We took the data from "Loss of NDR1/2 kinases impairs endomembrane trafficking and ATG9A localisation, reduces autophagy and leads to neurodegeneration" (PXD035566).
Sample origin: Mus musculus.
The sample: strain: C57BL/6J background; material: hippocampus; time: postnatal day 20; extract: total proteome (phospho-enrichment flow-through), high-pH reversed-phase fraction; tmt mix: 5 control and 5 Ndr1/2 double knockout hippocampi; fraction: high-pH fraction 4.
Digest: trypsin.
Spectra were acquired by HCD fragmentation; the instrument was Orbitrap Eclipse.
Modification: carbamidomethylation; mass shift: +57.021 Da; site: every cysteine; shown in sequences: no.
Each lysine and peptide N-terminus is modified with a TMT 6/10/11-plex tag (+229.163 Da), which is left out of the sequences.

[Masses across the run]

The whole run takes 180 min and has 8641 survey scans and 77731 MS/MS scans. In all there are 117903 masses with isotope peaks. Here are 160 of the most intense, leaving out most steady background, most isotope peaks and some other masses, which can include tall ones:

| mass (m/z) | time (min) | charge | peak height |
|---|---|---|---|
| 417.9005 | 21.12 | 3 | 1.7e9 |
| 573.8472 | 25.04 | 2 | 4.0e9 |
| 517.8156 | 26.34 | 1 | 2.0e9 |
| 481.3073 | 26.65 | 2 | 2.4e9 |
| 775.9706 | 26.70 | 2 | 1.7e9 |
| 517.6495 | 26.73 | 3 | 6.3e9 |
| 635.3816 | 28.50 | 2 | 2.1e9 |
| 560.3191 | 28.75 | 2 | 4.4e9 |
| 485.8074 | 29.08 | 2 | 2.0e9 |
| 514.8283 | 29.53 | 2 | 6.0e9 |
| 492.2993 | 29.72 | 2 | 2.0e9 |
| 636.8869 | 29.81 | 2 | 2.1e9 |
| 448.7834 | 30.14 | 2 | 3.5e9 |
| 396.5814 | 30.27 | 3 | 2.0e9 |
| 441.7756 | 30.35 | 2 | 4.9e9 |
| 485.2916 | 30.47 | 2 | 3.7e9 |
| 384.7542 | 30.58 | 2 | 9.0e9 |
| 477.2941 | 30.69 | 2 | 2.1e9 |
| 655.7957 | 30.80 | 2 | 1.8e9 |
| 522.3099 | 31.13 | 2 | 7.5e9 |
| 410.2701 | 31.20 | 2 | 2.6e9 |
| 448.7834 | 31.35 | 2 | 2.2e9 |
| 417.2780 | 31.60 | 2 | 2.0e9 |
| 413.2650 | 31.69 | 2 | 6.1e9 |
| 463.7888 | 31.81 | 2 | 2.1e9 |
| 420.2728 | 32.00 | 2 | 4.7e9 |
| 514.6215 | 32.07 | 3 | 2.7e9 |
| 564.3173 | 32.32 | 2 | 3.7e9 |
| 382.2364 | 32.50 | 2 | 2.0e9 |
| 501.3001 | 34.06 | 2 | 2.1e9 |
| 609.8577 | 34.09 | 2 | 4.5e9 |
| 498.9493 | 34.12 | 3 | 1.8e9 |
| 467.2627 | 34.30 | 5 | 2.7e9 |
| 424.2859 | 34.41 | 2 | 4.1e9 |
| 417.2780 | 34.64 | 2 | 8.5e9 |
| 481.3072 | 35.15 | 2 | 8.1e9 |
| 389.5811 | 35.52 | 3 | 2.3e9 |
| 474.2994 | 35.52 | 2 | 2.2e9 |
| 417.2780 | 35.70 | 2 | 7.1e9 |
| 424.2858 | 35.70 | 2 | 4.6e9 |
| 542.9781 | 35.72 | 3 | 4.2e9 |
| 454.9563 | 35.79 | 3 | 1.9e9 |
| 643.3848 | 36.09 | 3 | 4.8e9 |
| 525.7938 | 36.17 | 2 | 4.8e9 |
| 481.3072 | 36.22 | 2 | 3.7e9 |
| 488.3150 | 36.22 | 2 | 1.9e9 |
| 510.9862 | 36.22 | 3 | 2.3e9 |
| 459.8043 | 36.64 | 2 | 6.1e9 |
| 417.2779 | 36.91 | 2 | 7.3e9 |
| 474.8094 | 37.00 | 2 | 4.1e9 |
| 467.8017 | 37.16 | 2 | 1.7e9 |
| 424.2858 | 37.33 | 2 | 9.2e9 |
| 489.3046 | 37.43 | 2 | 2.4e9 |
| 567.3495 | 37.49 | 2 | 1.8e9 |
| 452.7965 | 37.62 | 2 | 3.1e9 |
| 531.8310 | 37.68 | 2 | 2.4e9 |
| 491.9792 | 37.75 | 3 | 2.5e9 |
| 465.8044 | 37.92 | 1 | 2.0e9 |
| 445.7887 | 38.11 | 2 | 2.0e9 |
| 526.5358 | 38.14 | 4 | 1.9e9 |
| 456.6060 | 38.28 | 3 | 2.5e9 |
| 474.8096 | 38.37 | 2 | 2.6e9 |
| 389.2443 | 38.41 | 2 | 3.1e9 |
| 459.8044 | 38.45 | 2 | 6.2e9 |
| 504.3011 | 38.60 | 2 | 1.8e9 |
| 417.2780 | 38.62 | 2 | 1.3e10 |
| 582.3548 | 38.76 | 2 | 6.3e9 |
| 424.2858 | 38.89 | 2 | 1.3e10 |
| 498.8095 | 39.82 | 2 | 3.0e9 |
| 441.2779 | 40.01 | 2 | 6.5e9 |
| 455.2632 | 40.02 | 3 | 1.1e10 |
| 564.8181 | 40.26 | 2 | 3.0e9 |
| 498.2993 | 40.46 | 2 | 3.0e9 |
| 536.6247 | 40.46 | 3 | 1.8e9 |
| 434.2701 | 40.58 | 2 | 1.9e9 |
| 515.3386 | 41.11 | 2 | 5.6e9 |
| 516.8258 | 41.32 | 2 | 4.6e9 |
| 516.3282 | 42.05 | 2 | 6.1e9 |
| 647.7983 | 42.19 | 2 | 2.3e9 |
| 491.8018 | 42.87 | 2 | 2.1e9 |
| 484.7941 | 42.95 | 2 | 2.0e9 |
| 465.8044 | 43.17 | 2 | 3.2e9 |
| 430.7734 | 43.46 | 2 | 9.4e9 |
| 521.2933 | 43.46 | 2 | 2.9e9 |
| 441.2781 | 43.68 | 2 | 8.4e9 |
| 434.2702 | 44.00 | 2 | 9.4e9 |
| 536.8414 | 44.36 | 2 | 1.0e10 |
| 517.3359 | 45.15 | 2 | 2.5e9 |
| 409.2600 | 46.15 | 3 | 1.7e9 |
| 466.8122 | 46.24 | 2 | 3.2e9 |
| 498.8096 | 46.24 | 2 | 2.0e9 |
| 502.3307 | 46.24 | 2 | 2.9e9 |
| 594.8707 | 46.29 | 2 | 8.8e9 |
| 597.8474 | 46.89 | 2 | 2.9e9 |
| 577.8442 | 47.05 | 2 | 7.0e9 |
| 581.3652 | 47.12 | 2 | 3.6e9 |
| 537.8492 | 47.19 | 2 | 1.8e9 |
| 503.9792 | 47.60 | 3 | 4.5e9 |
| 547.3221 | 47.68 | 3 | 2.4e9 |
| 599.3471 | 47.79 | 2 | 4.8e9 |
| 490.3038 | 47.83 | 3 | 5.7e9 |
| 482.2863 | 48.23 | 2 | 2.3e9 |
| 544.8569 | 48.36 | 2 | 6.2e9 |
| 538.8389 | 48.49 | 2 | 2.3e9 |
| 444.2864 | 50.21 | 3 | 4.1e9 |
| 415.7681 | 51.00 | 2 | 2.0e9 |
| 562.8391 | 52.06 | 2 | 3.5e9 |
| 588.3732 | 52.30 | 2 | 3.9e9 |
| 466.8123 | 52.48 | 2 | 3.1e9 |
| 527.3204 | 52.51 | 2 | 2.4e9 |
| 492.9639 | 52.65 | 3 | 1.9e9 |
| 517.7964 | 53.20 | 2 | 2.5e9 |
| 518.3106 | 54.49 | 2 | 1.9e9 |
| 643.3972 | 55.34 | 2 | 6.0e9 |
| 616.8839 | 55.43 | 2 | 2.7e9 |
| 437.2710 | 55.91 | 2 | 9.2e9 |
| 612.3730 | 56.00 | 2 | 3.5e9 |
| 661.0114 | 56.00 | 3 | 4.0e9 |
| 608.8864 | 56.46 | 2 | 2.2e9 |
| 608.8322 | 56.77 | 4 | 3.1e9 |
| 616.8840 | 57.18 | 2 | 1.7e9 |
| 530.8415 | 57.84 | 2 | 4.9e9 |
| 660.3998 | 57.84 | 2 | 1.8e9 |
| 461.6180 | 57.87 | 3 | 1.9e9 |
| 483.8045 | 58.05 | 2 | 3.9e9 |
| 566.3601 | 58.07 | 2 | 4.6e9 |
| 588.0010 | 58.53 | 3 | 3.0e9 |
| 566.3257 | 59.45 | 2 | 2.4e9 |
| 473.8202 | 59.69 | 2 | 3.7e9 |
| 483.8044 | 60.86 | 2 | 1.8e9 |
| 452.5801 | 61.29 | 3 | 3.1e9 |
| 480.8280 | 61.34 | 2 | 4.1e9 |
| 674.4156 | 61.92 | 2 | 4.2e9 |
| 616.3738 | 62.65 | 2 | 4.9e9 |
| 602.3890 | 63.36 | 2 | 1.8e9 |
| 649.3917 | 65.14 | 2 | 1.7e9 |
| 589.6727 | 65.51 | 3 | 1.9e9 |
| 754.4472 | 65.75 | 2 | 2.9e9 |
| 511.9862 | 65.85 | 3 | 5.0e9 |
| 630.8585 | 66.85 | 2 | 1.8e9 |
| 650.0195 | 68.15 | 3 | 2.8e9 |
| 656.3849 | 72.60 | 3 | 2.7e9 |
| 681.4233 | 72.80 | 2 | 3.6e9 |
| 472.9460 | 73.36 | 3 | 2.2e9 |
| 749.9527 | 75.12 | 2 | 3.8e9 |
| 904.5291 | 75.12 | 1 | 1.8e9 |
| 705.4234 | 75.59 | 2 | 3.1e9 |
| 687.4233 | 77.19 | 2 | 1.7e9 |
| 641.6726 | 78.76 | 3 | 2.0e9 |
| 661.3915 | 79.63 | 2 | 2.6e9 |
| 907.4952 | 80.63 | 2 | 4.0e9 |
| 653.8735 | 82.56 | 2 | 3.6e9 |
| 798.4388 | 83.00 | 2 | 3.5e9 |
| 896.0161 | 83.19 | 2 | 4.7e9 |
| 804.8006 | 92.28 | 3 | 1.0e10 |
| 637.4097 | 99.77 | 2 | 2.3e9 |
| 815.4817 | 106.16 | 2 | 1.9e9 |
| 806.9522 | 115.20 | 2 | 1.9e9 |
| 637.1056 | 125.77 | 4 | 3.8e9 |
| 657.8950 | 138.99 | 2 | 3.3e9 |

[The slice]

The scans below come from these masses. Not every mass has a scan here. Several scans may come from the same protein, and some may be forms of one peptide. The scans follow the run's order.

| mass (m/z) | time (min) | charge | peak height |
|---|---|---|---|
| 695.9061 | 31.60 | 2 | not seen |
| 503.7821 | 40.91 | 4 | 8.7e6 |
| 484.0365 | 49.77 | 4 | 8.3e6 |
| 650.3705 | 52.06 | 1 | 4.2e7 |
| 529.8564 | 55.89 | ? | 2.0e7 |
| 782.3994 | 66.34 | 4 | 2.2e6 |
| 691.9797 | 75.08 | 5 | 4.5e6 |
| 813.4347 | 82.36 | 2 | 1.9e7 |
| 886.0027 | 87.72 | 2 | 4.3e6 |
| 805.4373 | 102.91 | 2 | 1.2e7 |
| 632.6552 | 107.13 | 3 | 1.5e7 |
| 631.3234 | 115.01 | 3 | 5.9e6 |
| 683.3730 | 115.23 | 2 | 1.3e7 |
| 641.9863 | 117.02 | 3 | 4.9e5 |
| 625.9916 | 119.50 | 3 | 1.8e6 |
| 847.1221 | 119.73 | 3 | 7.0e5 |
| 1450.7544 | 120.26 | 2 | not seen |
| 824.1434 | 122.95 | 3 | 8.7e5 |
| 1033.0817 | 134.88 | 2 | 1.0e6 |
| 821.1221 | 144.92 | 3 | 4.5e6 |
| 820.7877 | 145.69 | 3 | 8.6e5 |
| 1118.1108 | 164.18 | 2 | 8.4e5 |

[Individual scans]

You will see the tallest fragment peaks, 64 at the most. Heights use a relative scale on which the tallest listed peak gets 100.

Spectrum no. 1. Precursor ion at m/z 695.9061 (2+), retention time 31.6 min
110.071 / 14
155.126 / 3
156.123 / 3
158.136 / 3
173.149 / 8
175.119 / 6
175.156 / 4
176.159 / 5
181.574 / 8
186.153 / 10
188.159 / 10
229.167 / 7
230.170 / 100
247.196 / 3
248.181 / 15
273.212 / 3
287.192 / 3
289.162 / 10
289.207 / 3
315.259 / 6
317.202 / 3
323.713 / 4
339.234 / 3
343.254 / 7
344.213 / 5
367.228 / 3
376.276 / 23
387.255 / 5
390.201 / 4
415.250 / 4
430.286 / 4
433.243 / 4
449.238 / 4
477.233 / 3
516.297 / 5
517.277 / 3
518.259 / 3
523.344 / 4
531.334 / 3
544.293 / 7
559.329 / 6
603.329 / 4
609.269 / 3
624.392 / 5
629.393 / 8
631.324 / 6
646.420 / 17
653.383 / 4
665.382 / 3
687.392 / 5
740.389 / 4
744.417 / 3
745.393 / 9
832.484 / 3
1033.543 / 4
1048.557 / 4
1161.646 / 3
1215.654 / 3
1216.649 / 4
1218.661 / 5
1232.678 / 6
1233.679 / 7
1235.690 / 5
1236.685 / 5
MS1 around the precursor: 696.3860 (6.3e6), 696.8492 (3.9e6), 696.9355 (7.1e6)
Ion assignments:
y1 +K: 376.276
y3 +NR: 646.420
y5 +AD: 832.484
y7 +SE: 1048.557
b1 +L: 343.254
b2 +S: 430.286
b3 +E: 559.329
b5 +AD: 745.393
y3-NH3: 629.393
y4-NH3: 744.417
a1: 315.259
a3: 531.334
precursor-NH3++: 687.392
intact tag: 230.170
Candidate peptides:
#1 LSEADNRK, probability 98%

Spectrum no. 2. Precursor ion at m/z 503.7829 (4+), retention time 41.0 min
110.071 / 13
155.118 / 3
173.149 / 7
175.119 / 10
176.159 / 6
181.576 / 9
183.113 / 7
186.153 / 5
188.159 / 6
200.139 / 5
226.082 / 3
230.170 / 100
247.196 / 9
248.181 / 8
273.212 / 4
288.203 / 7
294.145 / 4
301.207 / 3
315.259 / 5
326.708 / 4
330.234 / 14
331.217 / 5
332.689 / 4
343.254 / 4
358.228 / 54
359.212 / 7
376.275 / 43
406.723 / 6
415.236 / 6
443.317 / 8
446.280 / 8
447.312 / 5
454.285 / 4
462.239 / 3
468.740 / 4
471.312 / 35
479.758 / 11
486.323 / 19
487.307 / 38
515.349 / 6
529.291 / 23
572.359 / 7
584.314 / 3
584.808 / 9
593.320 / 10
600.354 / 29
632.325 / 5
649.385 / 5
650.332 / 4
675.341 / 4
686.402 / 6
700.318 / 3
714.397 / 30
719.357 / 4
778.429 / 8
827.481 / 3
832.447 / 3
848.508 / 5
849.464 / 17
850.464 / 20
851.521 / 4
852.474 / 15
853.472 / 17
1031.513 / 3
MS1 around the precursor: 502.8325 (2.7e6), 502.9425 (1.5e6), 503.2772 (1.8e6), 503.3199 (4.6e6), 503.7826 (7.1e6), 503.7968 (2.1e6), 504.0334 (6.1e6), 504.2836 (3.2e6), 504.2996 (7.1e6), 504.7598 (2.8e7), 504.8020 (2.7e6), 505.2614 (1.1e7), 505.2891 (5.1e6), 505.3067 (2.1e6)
Ion assignments:
y1 +K: 376.275
y4++ +CHR: 415.236
y5++ +E: 479.758
y6++ +V: 529.291
y7++ +Q: 593.320
b1 +Q: 358.228
b2 +L: 471.312
b3 +E: 600.354
b4 +N: 714.397
b5 +L: 827.481
y2-NH3: 515.349
y3-NH3++: 326.708
y4-NH3++: 406.723
y7-H2O++: 584.314
y7-NH3++: 584.808
b2-NH3: 454.285
a1: 330.234
a2: 443.317
a3: 572.359
a4: 686.402
Imm-H: 110.071
intact tag: 230.170
Candidate peptides:
#1 QLENLQVECHRK, probability 99%

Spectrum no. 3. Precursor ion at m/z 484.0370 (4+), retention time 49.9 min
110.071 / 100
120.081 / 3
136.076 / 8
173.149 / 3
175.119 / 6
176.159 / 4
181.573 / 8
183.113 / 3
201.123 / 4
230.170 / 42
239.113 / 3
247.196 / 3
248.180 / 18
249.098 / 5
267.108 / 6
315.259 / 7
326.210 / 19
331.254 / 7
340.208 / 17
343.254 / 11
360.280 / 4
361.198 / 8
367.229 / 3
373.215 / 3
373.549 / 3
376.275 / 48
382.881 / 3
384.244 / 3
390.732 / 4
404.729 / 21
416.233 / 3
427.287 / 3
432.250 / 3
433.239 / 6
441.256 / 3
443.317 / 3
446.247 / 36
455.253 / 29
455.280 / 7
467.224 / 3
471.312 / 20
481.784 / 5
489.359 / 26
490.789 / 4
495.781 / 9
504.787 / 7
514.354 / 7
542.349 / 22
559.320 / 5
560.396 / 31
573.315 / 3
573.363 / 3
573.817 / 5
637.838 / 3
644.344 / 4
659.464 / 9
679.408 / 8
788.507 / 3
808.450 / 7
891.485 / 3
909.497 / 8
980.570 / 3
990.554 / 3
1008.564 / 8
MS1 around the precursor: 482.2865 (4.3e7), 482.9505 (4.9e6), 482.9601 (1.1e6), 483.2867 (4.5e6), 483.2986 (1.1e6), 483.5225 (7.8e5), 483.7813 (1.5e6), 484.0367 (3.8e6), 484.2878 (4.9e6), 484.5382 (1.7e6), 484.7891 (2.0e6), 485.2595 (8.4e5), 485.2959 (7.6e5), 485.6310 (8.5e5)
Ion assignments:
y1 +K: 376.275
y2 +L: 489.359
y3 +A: 560.396
y4 +V: 659.464
y5 +E: 788.507
b1 +L: 343.254
b2 +Q: 471.312
b3 +A: 542.349
b4 +H: 679.408
b4++: 340.208
b5 +E: 808.450
b5++: 404.729
b6 +T: 909.497
b6++: 455.253
b7 +V: 1008.564
b7++: 504.787
b8++ +H: 573.315
b9++ +E: 637.838
b6-H2O: 891.485
b6-H2O++: 446.247
b7-H2O: 990.554
b7-H2O++: 495.781
a1: 315.259
a2: 443.317
a3: 514.354
a7: 980.570
int. TV-H2O: 183.113
int. TV: 201.123
int. HE-CO: 239.113
int. HE-H2O: 249.098
int. HE: 267.108
int. HETV: 467.224
Imm-H: 110.071
intact tag: 230.170
Candidate peptides:
#1 LQAHETVHEVALK, probability 99%

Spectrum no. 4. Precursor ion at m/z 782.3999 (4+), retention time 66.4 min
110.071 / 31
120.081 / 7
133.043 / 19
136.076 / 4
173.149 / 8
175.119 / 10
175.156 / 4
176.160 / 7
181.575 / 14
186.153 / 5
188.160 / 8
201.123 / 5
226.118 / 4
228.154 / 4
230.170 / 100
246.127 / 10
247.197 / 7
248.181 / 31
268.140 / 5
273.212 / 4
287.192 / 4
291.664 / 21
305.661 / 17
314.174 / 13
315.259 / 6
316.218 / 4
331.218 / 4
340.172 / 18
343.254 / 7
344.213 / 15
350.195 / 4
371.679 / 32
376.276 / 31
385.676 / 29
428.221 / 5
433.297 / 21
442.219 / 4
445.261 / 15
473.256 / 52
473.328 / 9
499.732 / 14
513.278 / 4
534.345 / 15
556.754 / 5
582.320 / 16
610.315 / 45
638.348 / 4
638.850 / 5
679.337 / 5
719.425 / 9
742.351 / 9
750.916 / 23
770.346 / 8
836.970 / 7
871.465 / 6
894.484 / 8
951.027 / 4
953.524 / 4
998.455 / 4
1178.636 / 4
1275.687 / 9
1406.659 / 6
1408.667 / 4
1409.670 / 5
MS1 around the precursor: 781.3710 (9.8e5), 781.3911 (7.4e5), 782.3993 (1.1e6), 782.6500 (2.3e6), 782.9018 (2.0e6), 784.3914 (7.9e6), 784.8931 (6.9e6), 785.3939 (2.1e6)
Ion assignments:
y1 +K: 376.276
y2 +G: 433.297
y3 +T: 534.345
y5 +GQ: 719.425
y7 +SF: 953.524
y9 +PQ: 1178.636
y10 +P: 1275.687
y10++: 638.348
y13++ +LQR: 836.970
y14++ +D: 894.484
y15++ +I: 951.027
b1 +N: 344.213
b2 +E: 473.256
b3 +H: 610.315
b3++: 305.661
b4 +C: 770.346
b4++: 385.676
b5++ +I: 442.219
b6 +D: 998.455
b6++: 499.732
b7++ +N: 556.754
a1: 316.218
a2: 445.261
a3: 582.320
a4: 742.351
int. PQ: 226.118
int. DLQR: 513.278
Imm-H: 110.071
Imm-F: 120.081
Imm-C(cam): 133.043
intact tag: 230.170
y10++ isotope: 638.850
Candidate peptides:
#1 NEHCIDNNIDLQRPPQSFGQTGK, probability 99%

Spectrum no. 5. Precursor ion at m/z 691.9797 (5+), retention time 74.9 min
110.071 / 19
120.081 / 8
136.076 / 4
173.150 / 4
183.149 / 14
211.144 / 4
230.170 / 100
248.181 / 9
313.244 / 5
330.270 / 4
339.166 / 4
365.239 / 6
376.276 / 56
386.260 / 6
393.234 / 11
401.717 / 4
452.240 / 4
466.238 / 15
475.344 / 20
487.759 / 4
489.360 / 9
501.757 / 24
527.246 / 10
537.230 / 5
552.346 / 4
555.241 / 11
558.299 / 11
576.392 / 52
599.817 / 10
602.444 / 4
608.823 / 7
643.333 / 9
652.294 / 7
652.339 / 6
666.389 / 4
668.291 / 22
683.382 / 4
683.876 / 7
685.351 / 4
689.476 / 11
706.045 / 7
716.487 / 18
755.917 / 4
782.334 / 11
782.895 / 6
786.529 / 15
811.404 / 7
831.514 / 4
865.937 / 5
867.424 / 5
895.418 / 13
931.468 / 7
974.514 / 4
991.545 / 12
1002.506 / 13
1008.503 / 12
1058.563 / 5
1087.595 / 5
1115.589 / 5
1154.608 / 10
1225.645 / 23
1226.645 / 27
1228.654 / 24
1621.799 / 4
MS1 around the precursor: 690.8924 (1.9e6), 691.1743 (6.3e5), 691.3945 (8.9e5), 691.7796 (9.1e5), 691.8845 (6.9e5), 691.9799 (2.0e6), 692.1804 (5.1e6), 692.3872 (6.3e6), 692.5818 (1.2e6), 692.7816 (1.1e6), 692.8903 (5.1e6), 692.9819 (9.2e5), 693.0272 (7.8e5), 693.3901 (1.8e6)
Ion assignments:
y1 +K: 376.276
y2 +V: 475.344
y3 +T: 576.392
y4 +I: 689.476
y5 +P: 786.529
b5++: 401.717
b6 +E: 931.468
b6++: 466.238
b7 +A: 1002.506
b7++: 501.757
b8 +I: 1115.589
b8++: 558.299
b9++ +T: 608.823
b10++ +S: 652.339
b12++ +FN: 782.895
b13 +G: 1621.799
b13++: 811.404
b15++ +HK: 1058.563
b15+++: 706.045
b9-H2O++: 599.817
b10-H2O++: 643.333
a7: 974.514
a8: 1087.595
int. PI-CO: 183.149
int. PI: 211.144
int. PPGS: 339.166
int. GHK: 552.346
int. PPGSSE: 555.241
int. NGHK: 666.389
Imm-H: 110.071
Imm-F: 120.081
intact tag: 230.170
Candidate peptides:
#1 RSEAEEAITSFNGHKPPGSSEPITVK, probability 99%
Probable second peptide in the scan: YCDNLLK (2+, m/z 692.39): y2 489.360, y3 602.444, b3 668.291, y4 716.487, b4 782.334, y5 831.514, b5 895.418, y6 991.545, b6 1008.503

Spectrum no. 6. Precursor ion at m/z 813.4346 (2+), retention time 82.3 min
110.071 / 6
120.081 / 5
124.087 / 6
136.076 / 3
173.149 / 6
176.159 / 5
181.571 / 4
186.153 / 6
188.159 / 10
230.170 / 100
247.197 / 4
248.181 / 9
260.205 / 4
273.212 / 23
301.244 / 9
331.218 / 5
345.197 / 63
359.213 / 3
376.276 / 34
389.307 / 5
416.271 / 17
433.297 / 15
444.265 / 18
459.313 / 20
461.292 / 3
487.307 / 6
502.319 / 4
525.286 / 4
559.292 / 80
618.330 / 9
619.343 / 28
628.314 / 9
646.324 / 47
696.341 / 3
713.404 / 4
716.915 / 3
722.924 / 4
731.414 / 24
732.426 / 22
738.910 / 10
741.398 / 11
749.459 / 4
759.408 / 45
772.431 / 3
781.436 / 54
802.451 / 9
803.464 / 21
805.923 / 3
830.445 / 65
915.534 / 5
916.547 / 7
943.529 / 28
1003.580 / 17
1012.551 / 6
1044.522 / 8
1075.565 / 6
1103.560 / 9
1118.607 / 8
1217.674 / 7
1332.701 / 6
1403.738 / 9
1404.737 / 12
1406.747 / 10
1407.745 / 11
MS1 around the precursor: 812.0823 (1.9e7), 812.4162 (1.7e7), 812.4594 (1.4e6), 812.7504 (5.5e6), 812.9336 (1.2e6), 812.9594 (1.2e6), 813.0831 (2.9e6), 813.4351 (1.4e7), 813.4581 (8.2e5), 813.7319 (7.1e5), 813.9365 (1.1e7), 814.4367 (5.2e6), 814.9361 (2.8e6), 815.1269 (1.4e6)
Ion assignments:
y1 +K: 376.276
b1 +D: 345.197
b2 +V: 444.265
b3 +D: 559.292
b4 +S: 646.324
b5 +L: 759.408
b6 +A: 830.445
b7 +L: 943.529
b8 +C: 1103.560
y2-CH4SO: 459.313
y3-CH4SO: 619.343
y4-CH4SO: 732.426
y5-CH4SO: 803.464
y6-CH4SO: 916.547
y7-CH4SO: 1003.580
y7-H2O++: 525.286
y8-CH4SO: 1118.607
y9-CH4SO: 1217.674
b4-H2O: 628.314
b5-H2O: 741.398
a2: 416.271
a4: 618.330
a5: 731.414
a6: 802.451
a7: 915.534
a8: 1075.565
precursor-CH4SO++: 781.436
intact tag: 230.170
Candidate peptides:
#1 DVDSLALCM(ox)K, probability 99%

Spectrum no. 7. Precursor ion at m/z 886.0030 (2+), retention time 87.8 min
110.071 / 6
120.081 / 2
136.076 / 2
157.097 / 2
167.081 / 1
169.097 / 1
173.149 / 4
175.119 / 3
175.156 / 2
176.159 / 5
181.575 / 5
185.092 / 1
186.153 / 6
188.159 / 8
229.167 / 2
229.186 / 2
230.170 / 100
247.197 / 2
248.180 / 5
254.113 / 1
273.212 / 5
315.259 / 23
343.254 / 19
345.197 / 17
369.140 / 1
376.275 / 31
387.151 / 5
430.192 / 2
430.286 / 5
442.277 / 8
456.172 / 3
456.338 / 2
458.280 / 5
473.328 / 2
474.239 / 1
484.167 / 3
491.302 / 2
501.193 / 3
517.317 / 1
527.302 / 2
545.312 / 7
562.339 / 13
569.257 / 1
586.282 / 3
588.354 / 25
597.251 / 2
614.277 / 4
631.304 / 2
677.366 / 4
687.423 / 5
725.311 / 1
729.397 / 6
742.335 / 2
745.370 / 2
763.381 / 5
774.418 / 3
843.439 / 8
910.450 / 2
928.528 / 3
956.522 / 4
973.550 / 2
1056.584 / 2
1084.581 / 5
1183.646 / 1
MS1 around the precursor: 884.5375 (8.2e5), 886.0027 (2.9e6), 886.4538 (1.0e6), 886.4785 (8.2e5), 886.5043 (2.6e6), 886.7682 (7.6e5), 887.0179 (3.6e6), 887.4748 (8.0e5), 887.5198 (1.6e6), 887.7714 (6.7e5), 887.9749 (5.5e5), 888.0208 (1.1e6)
Ion assignments:
y1 +K: 376.275
y2 +D: 491.302
y3 +P: 588.354
y4 +V: 687.423
b1 +L: 343.254
b5: 729.397
b6 +N: 843.439
b7 +L: 956.522
b8 +Q: 1084.581
b9 +V: 1183.646
a1: 315.259
a7: 928.528
a8: 1056.584
int. PSSD: 387.151
int. SDNL: 430.192
int. PSSDN: 501.193
int. PSSDNL: 614.277
intact tag: 230.170
Candidate peptides:
#1 LPSSDNLQVPDK, probability 98%

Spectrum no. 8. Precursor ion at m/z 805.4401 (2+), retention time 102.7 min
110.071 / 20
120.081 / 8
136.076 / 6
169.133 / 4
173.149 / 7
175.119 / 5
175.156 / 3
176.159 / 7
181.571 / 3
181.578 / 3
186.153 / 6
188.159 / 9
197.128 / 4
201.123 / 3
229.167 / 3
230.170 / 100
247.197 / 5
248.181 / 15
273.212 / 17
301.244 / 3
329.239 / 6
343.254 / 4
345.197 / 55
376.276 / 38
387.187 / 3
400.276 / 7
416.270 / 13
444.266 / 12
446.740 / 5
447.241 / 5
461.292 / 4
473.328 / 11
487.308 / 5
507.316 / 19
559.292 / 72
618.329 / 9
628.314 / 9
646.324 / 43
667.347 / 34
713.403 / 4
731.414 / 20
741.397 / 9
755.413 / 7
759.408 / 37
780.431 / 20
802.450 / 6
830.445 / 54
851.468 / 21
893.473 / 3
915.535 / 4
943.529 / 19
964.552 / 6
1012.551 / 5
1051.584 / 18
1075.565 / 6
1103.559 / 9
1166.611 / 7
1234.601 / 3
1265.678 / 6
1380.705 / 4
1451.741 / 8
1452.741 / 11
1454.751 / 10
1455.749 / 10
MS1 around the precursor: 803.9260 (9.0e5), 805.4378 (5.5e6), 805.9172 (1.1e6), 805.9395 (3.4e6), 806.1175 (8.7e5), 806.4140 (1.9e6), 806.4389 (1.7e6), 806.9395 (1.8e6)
Against scan 6, the neutral mass is about 15.99 Da lighter. The peaks in common include that scan's b2, b3, b4, b5, b6, b7, b8 and y1.
Ion assignments:
y1 +K: 376.276
y2 +M: 507.316
y3 +C: 667.347
y4 +L: 780.431
y5 +A: 851.468
y6 +L: 964.552
y7 +S: 1051.584
y8 +D: 1166.611
y9 +V: 1265.678
b1 +D: 345.197
b2 +V: 444.266
b3 +D: 559.292
b4 +S: 646.324
b5 +L: 759.408
b6 +A: 830.445
b7 +L: 943.529
b8 +C: 1103.559
b9 +M: 1234.601
b4-H2O: 628.314
b5-H2O: 741.397
a2: 416.270
a4: 618.329
a5: 731.414
a6: 802.450
a7: 915.535
a8: 1075.565
int. SL: 201.123
int. DSLA: 387.187
intact tag: 230.170
Candidate peptides:
#1 DVDSLALCMK, probability 99%

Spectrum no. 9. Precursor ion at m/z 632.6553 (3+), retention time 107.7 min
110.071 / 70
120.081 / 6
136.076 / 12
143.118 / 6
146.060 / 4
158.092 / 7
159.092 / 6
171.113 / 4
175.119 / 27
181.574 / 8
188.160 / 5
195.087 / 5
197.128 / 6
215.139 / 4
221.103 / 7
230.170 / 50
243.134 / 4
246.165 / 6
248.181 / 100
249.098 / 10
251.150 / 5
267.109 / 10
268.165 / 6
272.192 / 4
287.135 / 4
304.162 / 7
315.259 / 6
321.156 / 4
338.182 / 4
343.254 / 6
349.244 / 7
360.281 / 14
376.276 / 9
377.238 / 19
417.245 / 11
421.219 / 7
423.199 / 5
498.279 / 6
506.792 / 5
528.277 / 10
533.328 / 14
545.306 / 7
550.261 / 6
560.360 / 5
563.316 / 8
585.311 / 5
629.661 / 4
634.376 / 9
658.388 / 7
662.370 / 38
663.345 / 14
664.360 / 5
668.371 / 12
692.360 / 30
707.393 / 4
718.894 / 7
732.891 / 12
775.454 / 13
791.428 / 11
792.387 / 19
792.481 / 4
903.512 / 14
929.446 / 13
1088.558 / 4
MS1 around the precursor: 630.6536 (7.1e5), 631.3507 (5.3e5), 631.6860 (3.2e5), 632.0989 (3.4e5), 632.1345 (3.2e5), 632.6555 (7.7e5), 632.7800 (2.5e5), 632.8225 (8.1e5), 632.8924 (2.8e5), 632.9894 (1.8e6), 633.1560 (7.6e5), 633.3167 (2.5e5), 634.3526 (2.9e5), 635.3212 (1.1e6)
Ion assignments:
y1 +R: 175.119
y2 +Y: 338.182
b1 +L: 343.254
b2 +W(kyn): 533.328
b3 +E: 662.370
b4 +L: 775.454
b5 +Q: 903.512
b7++ +HE: 585.311
y1-NH3: 158.092
y2-NH3: 321.156
y3-CH4SO: 421.219
y4-CH4SO: 550.261
y5-CH4SO: 663.345
y6-CH4SO: 792.387
y7-CH4SO: 929.446
a1: 315.259
a3: 634.376
Imm-H: 110.071
Imm-Y: 136.076
Imm-W: 159.092
intact tag: 230.170
Candidate peptides:
#1 LW(kyn)ELQHEIEM(ox)YR, probability 90%

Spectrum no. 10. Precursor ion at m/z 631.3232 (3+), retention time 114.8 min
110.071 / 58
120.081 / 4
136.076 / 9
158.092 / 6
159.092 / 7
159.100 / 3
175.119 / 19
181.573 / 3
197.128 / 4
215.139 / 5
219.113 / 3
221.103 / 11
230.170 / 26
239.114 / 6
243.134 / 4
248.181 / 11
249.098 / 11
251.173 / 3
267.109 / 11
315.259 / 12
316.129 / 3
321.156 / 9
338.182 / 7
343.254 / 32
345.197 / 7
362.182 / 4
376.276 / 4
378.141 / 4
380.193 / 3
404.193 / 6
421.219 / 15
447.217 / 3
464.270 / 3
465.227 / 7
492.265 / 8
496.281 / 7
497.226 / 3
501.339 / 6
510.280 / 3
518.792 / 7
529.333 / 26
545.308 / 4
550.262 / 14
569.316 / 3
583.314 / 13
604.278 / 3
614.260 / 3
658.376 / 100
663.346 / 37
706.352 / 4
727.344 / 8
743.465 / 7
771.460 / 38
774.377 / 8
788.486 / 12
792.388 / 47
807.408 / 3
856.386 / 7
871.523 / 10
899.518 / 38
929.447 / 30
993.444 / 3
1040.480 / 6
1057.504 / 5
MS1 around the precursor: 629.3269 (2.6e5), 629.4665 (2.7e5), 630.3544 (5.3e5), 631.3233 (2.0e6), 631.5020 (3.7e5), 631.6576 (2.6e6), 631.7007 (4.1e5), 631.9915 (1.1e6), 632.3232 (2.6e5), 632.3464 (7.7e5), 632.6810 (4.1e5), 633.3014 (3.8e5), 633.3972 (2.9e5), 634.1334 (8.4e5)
Against scan 9, the neutral mass is about 4.00 Da lighter. Recurring here: that scan's b1, y1 and y2. Moved by the same mass, divided by the ion's charge: scan 9's b2 to 529.333, b3 to 658.376, b4 to 771.460, b5 to 899.518, b7++ to 583.314.
Ion assignments:
y1 +R: 175.119
y2 +Y: 338.182
y4 +EM(ox): 614.260
y5 +I: 727.344
y6 +E: 856.386
y7 +H: 993.444
y7++: 497.226
b1 +L: 343.254
b2 +W: 529.333
b3 +E: 658.376
b4 +L: 771.460
b5 +Q: 899.518
b6++ +H: 518.792
b7++ +E: 583.314
y1-NH3: 158.092
y2-NH3: 321.156
y3-CH4SO: 421.219
y4-CH4SO: 550.262
y5-CH4SO: 663.346
y6-CH4SO: 792.388
y7-CH4SO: 929.447
y7-CH4SO++: 465.227
y8-CH4SO: 1057.504
b6-NH3++: 510.280
a1: 315.259
a2: 501.339
a4: 743.465
a5: 871.523
int. EL-CO: 215.139
int. HE-CO: 239.114
int. EL: 243.134
int. HE-H2O: 249.098
int. HE: 267.109
int. WE: 316.129
int. HEI-H2O: 362.182
int. HEI: 380.193
Imm-H: 110.071
Imm-Y: 136.076
Imm-W: 159.092
intact tag: 230.170
Candidate peptides:
#1 LWELQHEIEM(ox)YR, probability 99%

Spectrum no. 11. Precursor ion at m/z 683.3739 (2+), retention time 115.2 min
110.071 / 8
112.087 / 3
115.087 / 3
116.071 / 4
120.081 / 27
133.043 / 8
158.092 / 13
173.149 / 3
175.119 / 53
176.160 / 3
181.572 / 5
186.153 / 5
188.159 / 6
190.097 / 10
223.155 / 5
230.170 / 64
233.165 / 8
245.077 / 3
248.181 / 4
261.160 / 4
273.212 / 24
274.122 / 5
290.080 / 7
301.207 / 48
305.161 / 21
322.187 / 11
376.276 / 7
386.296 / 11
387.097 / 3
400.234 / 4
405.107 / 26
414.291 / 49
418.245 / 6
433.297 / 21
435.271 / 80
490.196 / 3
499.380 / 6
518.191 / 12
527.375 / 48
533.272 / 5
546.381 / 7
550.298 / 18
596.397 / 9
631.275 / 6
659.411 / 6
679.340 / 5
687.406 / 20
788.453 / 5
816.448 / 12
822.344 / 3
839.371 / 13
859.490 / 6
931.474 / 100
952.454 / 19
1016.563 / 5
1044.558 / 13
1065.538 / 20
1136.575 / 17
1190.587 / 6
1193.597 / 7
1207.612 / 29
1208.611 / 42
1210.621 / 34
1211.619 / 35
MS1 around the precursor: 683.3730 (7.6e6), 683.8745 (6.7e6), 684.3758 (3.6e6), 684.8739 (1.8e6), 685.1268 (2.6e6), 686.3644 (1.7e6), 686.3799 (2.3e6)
Ion assignments:
y1 +R: 175.119
y2 +F: 322.187
y3 +L: 435.271
y4 +D: 550.298
y5 +E: 679.340
y6 +C: 839.371
y7 +L: 952.454
y8 +L: 1065.538
y8++: 533.272
b1 +A: 301.207
b2 +L: 414.291
b3 +L: 527.375
b4 +C: 687.406
b5 +E: 816.448
b6 +D: 931.474
b7 +L: 1044.558
y1-NH3: 158.092
y2-NH3: 305.161
y3-NH3: 418.245
y6-NH3: 822.344
a1: 273.212
a2: 386.296
a3: 499.380
a4: 659.411
a5: 788.453
a7: 1016.563
int. LF-CO: 233.165
int. ED: 245.077
int. LF: 261.160
int. LC: 274.122
int. CE: 290.080
int. CED-H2O: 387.097
int. CED: 405.107
int. LCED: 518.191
Imm-R-NH3: 112.087
Imm-F: 120.081
Imm-C(cam): 133.043
intact tag: 230.170
Candidate peptides:
#1 ALLCEDLFR, probability 99%

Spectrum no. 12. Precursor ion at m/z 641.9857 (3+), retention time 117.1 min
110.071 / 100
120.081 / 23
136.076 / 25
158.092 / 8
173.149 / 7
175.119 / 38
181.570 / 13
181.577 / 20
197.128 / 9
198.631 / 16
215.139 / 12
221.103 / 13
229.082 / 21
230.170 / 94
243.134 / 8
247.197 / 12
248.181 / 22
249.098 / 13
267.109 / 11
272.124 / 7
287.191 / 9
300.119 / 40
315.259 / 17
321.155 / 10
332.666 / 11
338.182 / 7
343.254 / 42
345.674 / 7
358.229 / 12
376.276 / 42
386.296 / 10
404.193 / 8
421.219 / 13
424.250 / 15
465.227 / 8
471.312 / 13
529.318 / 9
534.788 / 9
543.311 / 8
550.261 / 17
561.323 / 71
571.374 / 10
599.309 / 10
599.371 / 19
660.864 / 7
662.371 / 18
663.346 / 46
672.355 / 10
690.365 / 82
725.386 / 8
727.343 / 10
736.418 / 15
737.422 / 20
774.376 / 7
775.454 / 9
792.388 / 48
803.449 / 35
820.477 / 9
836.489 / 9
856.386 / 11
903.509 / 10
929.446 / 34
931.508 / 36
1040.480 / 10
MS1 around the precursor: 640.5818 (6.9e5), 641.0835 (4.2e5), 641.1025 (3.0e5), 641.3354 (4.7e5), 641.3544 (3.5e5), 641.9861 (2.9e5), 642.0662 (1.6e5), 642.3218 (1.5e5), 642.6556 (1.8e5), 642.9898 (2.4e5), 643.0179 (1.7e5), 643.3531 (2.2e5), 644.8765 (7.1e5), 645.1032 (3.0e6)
Against scan 10, the neutral mass is about 31.99 Da heavier. Recurring here: scan 10's b1, y1, y2, y5 and y6. Shifted by that mass, divided by the ion's charge: scan 10's b2 to 561.323, b3 to 690.365, b4 to 803.449, b5 to 931.508, b6++ to 534.788.
Ion assignments:
y1 +R: 175.119
y2 +Y: 338.182
y5 +IEM(ox): 727.343
y6 +E: 856.386
b1 +L: 343.254
b2 +W(diox): 561.323
b3 +E: 690.365
b4 +L: 803.449
b5 +Q: 931.508
b6++ +H: 534.788
b7++ +E: 599.309
y1-NH3: 158.092
y2-NH3: 321.155
y3-CH4SO: 421.219
y4-CH4SO: 550.261
y5-CH4SO: 663.346
y6-CH4SO: 792.388
y7-CH4SO: 929.446
b2-H2O: 543.311
b3-H2O: 672.355
a1: 315.259
a3: 662.371
a4: 775.454
a5: 903.509
int. EL-CO: 215.139
int. EL: 243.134
int. HE-H2O: 249.098
int. HE: 267.109
Imm-H: 110.071
Imm-Y: 136.076
intact tag: 230.170
Candidate peptides:
#1 LW(diox)ELQHEIEM(ox)YR, probability 90%

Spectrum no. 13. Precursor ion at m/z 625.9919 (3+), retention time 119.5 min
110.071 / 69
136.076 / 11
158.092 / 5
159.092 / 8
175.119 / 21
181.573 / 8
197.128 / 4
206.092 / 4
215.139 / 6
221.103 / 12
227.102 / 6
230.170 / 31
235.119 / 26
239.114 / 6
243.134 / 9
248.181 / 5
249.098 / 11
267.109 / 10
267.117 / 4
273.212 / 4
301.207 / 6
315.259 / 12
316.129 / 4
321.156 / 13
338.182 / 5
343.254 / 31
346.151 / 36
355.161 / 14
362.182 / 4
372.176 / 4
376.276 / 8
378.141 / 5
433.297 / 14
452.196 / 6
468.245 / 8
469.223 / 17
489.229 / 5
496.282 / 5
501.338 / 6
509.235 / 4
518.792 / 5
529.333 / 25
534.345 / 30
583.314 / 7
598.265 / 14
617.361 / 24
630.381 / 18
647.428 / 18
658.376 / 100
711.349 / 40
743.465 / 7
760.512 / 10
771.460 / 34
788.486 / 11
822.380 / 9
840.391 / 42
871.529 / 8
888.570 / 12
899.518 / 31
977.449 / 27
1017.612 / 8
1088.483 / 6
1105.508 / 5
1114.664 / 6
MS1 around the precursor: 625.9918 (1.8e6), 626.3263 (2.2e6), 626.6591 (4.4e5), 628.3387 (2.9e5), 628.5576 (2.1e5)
Relative to scan 10, this peptide measures about 15.99 Da lighter. The peaks in common include that scan's b2, b3, b4, b5, b6++, b7++, y1 and y2. Moved by the same mass, divided by the ion's charge: scan 10's y4 to 598.265, y5 to 711.349, y6 to 840.391, y7 to 977.449, y7++ to 489.229.
Ion assignments:
y1 +R: 175.119
y2 +Y: 338.182
y3 +M: 469.223
y4 +E: 598.265
y5 +I: 711.349
y6 +E: 840.391
y7 +H: 977.449
y7++: 489.229
y8 +Q: 1105.508
b1 +L: 343.254
b2 +W: 529.333
b3 +E: 658.376
b4 +L: 771.460
b5 +Q: 899.518
b6++ +H: 518.792
b7++ +E: 583.314
y1-NH3: 158.092
y2-NH3: 321.156
y3-NH3: 452.196
y6-H2O: 822.380
y8-NH3: 1088.483
a1: 315.259
a2: 501.338
a3: 630.381
a4: 743.465
a5: 871.529
int. EL-CO: 215.139
int. HE-CO: 239.114
int. EL: 243.134
int. HE-H2O: 249.098
int. HE: 267.109
int. WE: 316.129
int. EIE: 372.176
int. HEIE: 509.235
Imm-H: 110.071
Imm-Y: 136.076
Imm-W: 159.092
intact tag: 230.170
Candidate peptides:
#1 LWELQHEIEMYR, probability 99%

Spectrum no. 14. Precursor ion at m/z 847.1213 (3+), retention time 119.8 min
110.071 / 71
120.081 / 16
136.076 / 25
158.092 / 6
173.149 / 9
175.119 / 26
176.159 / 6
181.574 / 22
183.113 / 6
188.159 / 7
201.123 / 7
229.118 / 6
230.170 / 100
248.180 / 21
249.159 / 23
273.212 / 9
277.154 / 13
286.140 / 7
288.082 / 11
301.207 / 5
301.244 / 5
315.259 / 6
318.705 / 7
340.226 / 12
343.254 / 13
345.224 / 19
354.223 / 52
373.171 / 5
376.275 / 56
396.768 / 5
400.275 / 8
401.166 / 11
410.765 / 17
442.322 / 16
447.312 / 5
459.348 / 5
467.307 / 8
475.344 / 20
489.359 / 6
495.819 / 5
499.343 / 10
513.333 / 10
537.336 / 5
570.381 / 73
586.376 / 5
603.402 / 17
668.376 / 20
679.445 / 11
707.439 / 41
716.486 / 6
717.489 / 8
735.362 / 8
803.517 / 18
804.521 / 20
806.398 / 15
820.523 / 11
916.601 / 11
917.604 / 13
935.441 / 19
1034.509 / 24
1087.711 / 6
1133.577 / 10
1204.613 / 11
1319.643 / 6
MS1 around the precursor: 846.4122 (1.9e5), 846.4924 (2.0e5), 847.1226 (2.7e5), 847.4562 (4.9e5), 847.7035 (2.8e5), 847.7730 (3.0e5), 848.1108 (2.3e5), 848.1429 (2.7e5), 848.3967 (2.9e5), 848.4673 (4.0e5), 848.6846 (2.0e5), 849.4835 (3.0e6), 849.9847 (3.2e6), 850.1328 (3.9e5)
Ion assignments:
y1 +R: 175.119
y3 +AV: 345.224
y7: 735.362
y8 +A: 806.398
y9 +E: 935.441
y10 +V: 1034.509
y11 +V: 1133.577
y12 +A: 1204.613
y13 +D: 1319.643
b1 +L: 343.254
b2 +V: 442.322
b3 +Q: 570.381
b4 +H: 707.439
b4++: 354.223
b5 +I: 820.523
b5++: 410.765
b6++ +L: 467.307
b7++ +G: 495.819
b10++ +TED: 668.376
y1-NH3: 158.092
b8-H2O++: 537.336
a1: 315.259
a4: 679.445
int. VE-CO: 201.123
int. VE: 229.118
int. DAV: 286.140
int. SDAV: 373.171
Imm-H: 110.071
intact tag: 230.170
Candidate peptides:
#1 LVQHILGTEDAVVEATSSDAVR, probability 99%

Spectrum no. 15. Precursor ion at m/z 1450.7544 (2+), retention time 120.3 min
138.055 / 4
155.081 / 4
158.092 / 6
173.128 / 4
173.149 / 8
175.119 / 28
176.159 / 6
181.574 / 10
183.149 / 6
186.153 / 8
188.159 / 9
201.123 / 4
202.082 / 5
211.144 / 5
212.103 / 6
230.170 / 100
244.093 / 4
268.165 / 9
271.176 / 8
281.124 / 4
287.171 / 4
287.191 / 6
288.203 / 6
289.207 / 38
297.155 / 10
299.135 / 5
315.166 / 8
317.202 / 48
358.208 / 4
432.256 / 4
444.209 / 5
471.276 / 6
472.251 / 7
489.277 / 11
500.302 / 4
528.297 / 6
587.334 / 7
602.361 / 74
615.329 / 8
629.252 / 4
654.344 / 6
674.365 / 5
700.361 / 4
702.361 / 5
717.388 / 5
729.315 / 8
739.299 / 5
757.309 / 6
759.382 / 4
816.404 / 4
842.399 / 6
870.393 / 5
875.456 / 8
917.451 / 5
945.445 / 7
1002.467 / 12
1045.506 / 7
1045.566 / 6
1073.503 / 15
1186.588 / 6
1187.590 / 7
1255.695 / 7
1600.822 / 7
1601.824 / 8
Ion assignments:
y1 +R: 175.119
y2 +I: 288.203
y4 +GS: 432.256
y5 +G: 489.277
y6 +I: 602.361
y7 +D: 717.388
y9 +GT: 875.456
y11 +GL: 1045.566
y13 +PL: 1255.695
y18: 1600.822
b1 +S: 317.202
b3 +PG: 471.276
b4 +G: 528.297
b5 +S: 615.329
b6 +S: 702.361
b7 +G: 759.382
b8 +G: 816.404
b9 +E: 945.445
b10 +G: 1002.467
b11 +A: 1073.503
b12 +L: 1186.588
y1-NH3: 158.092
y2-NH3: 271.176
y3-NH3: 358.208
y5-NH3: 472.251
y7-NH3: 700.361
a1: 289.207
a4: 500.302
a5: 587.334
a6: 674.365
a9: 917.451
a11: 1045.506
int. PG: 155.081
int. SI-CO: 173.128
int. PL-CO: 183.149
int. SI: 201.123
int. GGS: 202.082
int. PL: 211.144
int. PGG: 212.103
int. GGE: 244.093
int. PLG: 268.165
int. PGGS: 299.135
int. IGSG: 315.166
intact tag: 230.170
b12 isotope: 1187.590
y18 isotope: 1601.824
Candidate peptides:
#1 SPGGSSGGEGALIGSGGSPLGLGTDIGGSIR at M+1, probability 99%

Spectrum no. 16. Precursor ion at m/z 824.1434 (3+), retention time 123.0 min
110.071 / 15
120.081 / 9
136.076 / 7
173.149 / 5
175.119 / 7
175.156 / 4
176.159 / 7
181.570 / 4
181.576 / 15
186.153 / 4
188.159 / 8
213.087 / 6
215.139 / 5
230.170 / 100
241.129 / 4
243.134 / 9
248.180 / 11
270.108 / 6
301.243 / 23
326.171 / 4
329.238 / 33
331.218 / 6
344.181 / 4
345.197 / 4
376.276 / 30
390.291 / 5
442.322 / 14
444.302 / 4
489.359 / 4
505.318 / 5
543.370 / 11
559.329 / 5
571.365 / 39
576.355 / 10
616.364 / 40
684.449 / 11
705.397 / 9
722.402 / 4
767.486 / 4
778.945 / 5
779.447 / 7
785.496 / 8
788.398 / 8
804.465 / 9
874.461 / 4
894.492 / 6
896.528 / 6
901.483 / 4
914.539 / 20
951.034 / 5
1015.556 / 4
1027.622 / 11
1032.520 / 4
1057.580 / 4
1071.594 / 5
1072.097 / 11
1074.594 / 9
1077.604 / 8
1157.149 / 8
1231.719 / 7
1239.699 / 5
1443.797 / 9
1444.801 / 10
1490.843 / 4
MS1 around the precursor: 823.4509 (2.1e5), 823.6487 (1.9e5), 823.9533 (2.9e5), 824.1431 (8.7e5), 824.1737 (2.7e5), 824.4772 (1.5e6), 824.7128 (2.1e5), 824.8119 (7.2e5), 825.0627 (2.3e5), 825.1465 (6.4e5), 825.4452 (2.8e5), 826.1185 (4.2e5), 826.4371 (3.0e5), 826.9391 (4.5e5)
Ion assignments:
y1 +K: 376.276
y2 +E: 505.318
y3 +A: 576.355
y4 +E: 705.397
y5 +V: 804.465
y9: 1231.719
y9++: 616.364
y11 +PD: 1443.797
y11++: 722.402
y12++ +L: 778.945
y17++: 1071.594
b1 +V: 329.238
b2 +L: 442.322
b3 +E: 571.365
b4 +I: 684.449
b5 +T: 785.496
b6 +E: 914.539
b7 +L: 1027.622
b9 +PD: 1239.699
y3-NH3: 559.329
b5-H2O: 767.486
b6-H2O: 896.528
a1: 301.243
a3: 543.370
int. PD: 213.087
int. IT: 215.139
int. LE: 243.134
int. PDG: 270.108
int. LPD: 326.171
int. EIT: 344.181
intact tag: 230.170
y12++ isotope: 779.447
y17++ isotope: 1072.097
y11 isotope: 1444.801
Candidate peptides:
#1 VLEITELPDGITRVEAEK, probability 99%

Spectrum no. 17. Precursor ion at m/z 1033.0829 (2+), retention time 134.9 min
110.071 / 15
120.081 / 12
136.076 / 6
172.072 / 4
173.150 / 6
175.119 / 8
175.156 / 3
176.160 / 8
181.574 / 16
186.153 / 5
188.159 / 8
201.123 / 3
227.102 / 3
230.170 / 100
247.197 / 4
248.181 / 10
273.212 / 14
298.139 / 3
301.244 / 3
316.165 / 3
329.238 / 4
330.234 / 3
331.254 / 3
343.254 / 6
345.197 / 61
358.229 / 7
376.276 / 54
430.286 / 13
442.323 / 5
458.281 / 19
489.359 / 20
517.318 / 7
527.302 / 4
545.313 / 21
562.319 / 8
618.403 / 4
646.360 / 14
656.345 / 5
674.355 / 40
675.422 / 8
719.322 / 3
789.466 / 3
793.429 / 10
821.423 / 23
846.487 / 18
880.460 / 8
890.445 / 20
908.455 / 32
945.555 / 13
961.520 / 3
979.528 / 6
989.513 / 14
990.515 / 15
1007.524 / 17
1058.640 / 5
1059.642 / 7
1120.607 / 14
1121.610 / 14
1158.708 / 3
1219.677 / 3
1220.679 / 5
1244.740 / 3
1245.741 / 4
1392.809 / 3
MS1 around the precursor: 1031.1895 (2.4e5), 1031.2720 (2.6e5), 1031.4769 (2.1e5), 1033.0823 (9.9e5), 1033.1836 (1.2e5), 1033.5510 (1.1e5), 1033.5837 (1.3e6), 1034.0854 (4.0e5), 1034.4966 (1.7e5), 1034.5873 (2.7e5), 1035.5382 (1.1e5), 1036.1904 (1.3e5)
Ion assignments:
y1 +K: 376.276
y2 +I: 489.359
y3 +E: 618.403
y4 +G: 675.422
y5 +N: 789.466
y6 +G: 846.487
y7 +V: 945.555
y8 +I: 1058.640
y10 +SV: 1244.740
b1 +D: 345.197
b2 +L: 458.281
b3 +S: 545.313
b4 +E: 674.355
b5 +F: 821.423
b6 +S: 908.455
b7 +V: 1007.524
b8 +I: 1120.607
b9 +V: 1219.677
b3-H2O: 527.302
b4-H2O: 656.345
b6-H2O: 890.445
b7-H2O: 989.513
a2: 430.286
a3: 517.318
a4: 646.360
a5: 793.429
a6: 880.460
a7: 979.528
int. GN: 172.072
int. LS: 201.123
Imm-F: 120.081
intact tag: 230.170
b7-H2O isotope: 990.515
b8 isotope: 1121.610
y10 isotope: 1245.741
Candidate peptides:
#1 DLSEFSVIVGNGEIK, probability 99%

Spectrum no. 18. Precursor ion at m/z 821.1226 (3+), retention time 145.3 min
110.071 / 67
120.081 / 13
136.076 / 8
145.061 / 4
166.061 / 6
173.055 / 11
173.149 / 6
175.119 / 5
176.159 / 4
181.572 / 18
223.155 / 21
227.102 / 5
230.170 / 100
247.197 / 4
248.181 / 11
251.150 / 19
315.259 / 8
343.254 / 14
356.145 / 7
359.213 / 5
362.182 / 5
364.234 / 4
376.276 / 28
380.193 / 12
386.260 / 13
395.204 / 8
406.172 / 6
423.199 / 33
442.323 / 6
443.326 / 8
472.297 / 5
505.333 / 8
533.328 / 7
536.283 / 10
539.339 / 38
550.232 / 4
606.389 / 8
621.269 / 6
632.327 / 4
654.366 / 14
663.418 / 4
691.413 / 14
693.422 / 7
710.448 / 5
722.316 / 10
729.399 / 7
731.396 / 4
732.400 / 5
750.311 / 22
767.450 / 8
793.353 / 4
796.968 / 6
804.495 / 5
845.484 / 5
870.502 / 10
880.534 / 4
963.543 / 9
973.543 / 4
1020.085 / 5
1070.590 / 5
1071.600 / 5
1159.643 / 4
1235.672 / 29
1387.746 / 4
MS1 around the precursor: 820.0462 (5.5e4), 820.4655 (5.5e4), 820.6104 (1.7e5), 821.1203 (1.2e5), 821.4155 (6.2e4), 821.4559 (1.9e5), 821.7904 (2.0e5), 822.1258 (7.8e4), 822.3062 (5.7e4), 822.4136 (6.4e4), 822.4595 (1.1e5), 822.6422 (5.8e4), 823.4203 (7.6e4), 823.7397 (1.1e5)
Ion assignments:
y1 +K: 376.276
b1 +L: 343.254
b2 +E: 472.297
b4 +QE: 729.399
b7 +ILD: 1070.590
a1: 315.259
Imm-F: 120.081
intact tag: 230.170
b7 isotope: 1071.600
Candidate peptides:
#1 LEQEILDFIGNNESPRK at M+1, probability 75%
#2 none of these, probability 25%

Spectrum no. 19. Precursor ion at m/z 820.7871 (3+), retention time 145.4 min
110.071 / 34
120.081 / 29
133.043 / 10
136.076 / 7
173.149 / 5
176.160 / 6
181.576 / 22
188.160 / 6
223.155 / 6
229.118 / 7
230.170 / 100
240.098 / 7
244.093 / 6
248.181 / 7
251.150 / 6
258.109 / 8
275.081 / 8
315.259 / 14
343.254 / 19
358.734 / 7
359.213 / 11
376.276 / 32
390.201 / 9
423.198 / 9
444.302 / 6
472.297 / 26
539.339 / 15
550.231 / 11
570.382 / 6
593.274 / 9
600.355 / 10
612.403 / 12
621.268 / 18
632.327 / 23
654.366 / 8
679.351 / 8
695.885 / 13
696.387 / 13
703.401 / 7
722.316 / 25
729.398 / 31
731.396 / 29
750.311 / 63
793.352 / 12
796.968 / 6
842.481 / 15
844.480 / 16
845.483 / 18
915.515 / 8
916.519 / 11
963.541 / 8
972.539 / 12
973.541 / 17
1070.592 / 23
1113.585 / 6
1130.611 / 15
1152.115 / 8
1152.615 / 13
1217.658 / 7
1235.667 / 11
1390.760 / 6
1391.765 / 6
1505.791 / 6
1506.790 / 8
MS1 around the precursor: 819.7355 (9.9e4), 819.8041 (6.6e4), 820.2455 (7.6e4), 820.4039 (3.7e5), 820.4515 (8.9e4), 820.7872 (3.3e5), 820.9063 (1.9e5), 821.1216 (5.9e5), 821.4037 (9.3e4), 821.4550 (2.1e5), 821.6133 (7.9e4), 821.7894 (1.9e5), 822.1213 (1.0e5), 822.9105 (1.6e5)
Ion assignments:
y1 +K: 376.276
y4++ +SPR: 358.734
y8: 1130.611
y10 +FI: 1390.760
y10++: 695.885
y11 +D: 1505.791
b1 +L: 343.254
b2 +E: 472.297
b3 +Q: 600.355
b4 +E: 729.398
b5 +I: 842.481
b7 +LD: 1070.592
b8 +F: 1217.658
y3-NH3: 612.403
y8-NH3: 1113.585
a1: 315.259
a2: 444.302
Imm-F: 120.081
intact tag: 230.170
y10++ isotope: 696.387
y10 isotope: 1391.765
y11 isotope: 1506.790
Candidate peptides:
#1 LEQEILDFIGNNESPRK, probability 99%

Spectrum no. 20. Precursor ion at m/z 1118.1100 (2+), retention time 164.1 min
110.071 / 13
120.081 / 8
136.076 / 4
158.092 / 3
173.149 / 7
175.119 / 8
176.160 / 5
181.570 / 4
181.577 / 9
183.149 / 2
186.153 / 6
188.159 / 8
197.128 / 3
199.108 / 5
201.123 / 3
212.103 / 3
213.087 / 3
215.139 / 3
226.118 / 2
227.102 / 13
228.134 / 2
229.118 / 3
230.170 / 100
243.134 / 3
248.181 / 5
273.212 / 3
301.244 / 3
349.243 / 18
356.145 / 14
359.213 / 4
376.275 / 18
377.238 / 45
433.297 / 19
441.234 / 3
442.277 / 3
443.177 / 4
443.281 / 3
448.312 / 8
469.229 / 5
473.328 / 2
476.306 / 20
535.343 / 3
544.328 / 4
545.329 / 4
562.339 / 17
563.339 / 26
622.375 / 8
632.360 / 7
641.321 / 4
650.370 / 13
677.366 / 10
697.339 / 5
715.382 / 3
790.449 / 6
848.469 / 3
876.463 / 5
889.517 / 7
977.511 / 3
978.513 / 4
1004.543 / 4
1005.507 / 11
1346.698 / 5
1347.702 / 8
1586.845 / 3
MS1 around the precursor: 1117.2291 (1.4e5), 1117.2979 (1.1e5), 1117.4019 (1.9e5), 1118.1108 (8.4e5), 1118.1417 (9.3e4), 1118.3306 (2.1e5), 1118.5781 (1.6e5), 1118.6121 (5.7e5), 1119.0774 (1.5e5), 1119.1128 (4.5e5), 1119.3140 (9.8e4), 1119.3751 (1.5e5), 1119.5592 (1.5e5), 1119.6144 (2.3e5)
Ion assignments:
y1 +K: 376.275
y2 +G: 433.297
y3 +E: 562.339
y4 +D: 677.366
y5 +I: 790.449
y6 +V: 889.517
y7 +D: 1004.543
b1 +F: 377.238
b2 +V: 476.306
b3 +S: 563.339
b4 +S: 650.370
b6 +PE: 876.463
b7 +E: 1005.507
b10 +ILD: 1346.698
y3-H2O: 544.328
b3-H2O: 545.329
b4-H2O: 632.360
a1: 349.243
a2: 448.312
a3: 535.343
a4: 622.375
a6: 848.469
a7: 977.511
int. PE-CO: 199.108
int. LD-CO: 201.123
int. EI-CO: 215.139
int. PE: 227.102
int. LD: 229.118
int. EI: 243.134
int. PEE: 356.145
int. SPEE: 443.177
int. PEEI: 469.229
int. PEEILD: 697.339
Imm-F: 120.081
intact tag: 230.170
a7 isotope: 978.513
b10 isotope: 1347.702
Candidate peptides:
#1 FVSSPEEILDVIDEGK, probability 99%

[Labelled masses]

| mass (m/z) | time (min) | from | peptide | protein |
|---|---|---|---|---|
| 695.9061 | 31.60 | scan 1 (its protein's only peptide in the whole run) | LSEADNRK | Ssr3 (rests on one peptide) |
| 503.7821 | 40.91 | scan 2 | QLENLQVECHRK | Kif5a |
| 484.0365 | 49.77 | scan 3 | LQAHETVHEVALK | Kif5a |
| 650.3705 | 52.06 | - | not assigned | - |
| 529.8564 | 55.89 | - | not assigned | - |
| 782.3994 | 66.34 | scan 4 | NEHCIDNNIDLQRPPQSFGQTGK | R3hdm1 |
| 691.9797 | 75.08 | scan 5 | RSEAEEAITSFNGHKPPGSSEPITVK | Elavl1 |
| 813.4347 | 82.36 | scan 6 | DVDSLALCM(ox)K | Faah |
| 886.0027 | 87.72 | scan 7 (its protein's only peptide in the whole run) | LPSSDNLQVPDK | Chrm3 (rests on one peptide) |
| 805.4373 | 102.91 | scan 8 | DVDSLALCMK | Faah |
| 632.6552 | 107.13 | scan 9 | LW(kyn)ELQHEIEM(ox)YR | Faah |
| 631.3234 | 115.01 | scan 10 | LWELQHEIEM(ox)YR | Faah |
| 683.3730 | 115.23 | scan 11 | ALLCEDLFR | Faah |
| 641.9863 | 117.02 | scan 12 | LW(diox)ELQHEIEM(ox)YR | Faah |
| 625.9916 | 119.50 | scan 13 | LWELQHEIEMYR | Faah |
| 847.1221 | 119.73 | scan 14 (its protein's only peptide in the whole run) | LVQHILGTEDAVVEATSSDAVR | Aagab (rests on one peptide) |
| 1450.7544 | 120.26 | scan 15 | SPGGSSGGEGALIGSGGSPLGLGTDIGGSIR at M+1 | Faah |
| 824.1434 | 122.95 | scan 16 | VLEITELPDGITRVEAEK | R3hdm1 |
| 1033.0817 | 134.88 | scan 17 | DLSEFSVIVGNGEIK | Kif5a |
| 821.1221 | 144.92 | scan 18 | LEQEILDFIGNNESPRK at M+1 (uncertain) | R3hdm1, if the peptide is right |
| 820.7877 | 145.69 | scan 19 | LEQEILDFIGNNESPRK | R3hdm1 |
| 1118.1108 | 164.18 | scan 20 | FVSSPEEILDVIDEGK | Kif5a |

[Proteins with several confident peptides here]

- Scans 2, 3, 17 and 20: 4 peptides of Kinesin heavy chain isoform 5A (Kif5a, P33175). These scans cover residues 173-188, 557-571, 607-618 and 671-683 of its 1027 residues.
- Scans 4, 16 and 19: 3 peptides of R3H domain containing 1 (R3hdm1, E9Q9Q2). These scans cover residues 46-68, 174-190 and 1020-1037 of its 1135 residues. Scan 18 may belong here too.
- Scans 6, 8, 9, 10, 11, 12, 13 and 15: 4 peptides of Fatty-acid amide hydrolase 1 (Faah, O08914). These scans cover residues 213-243, 286-304 and 444-455 of its 579 residues.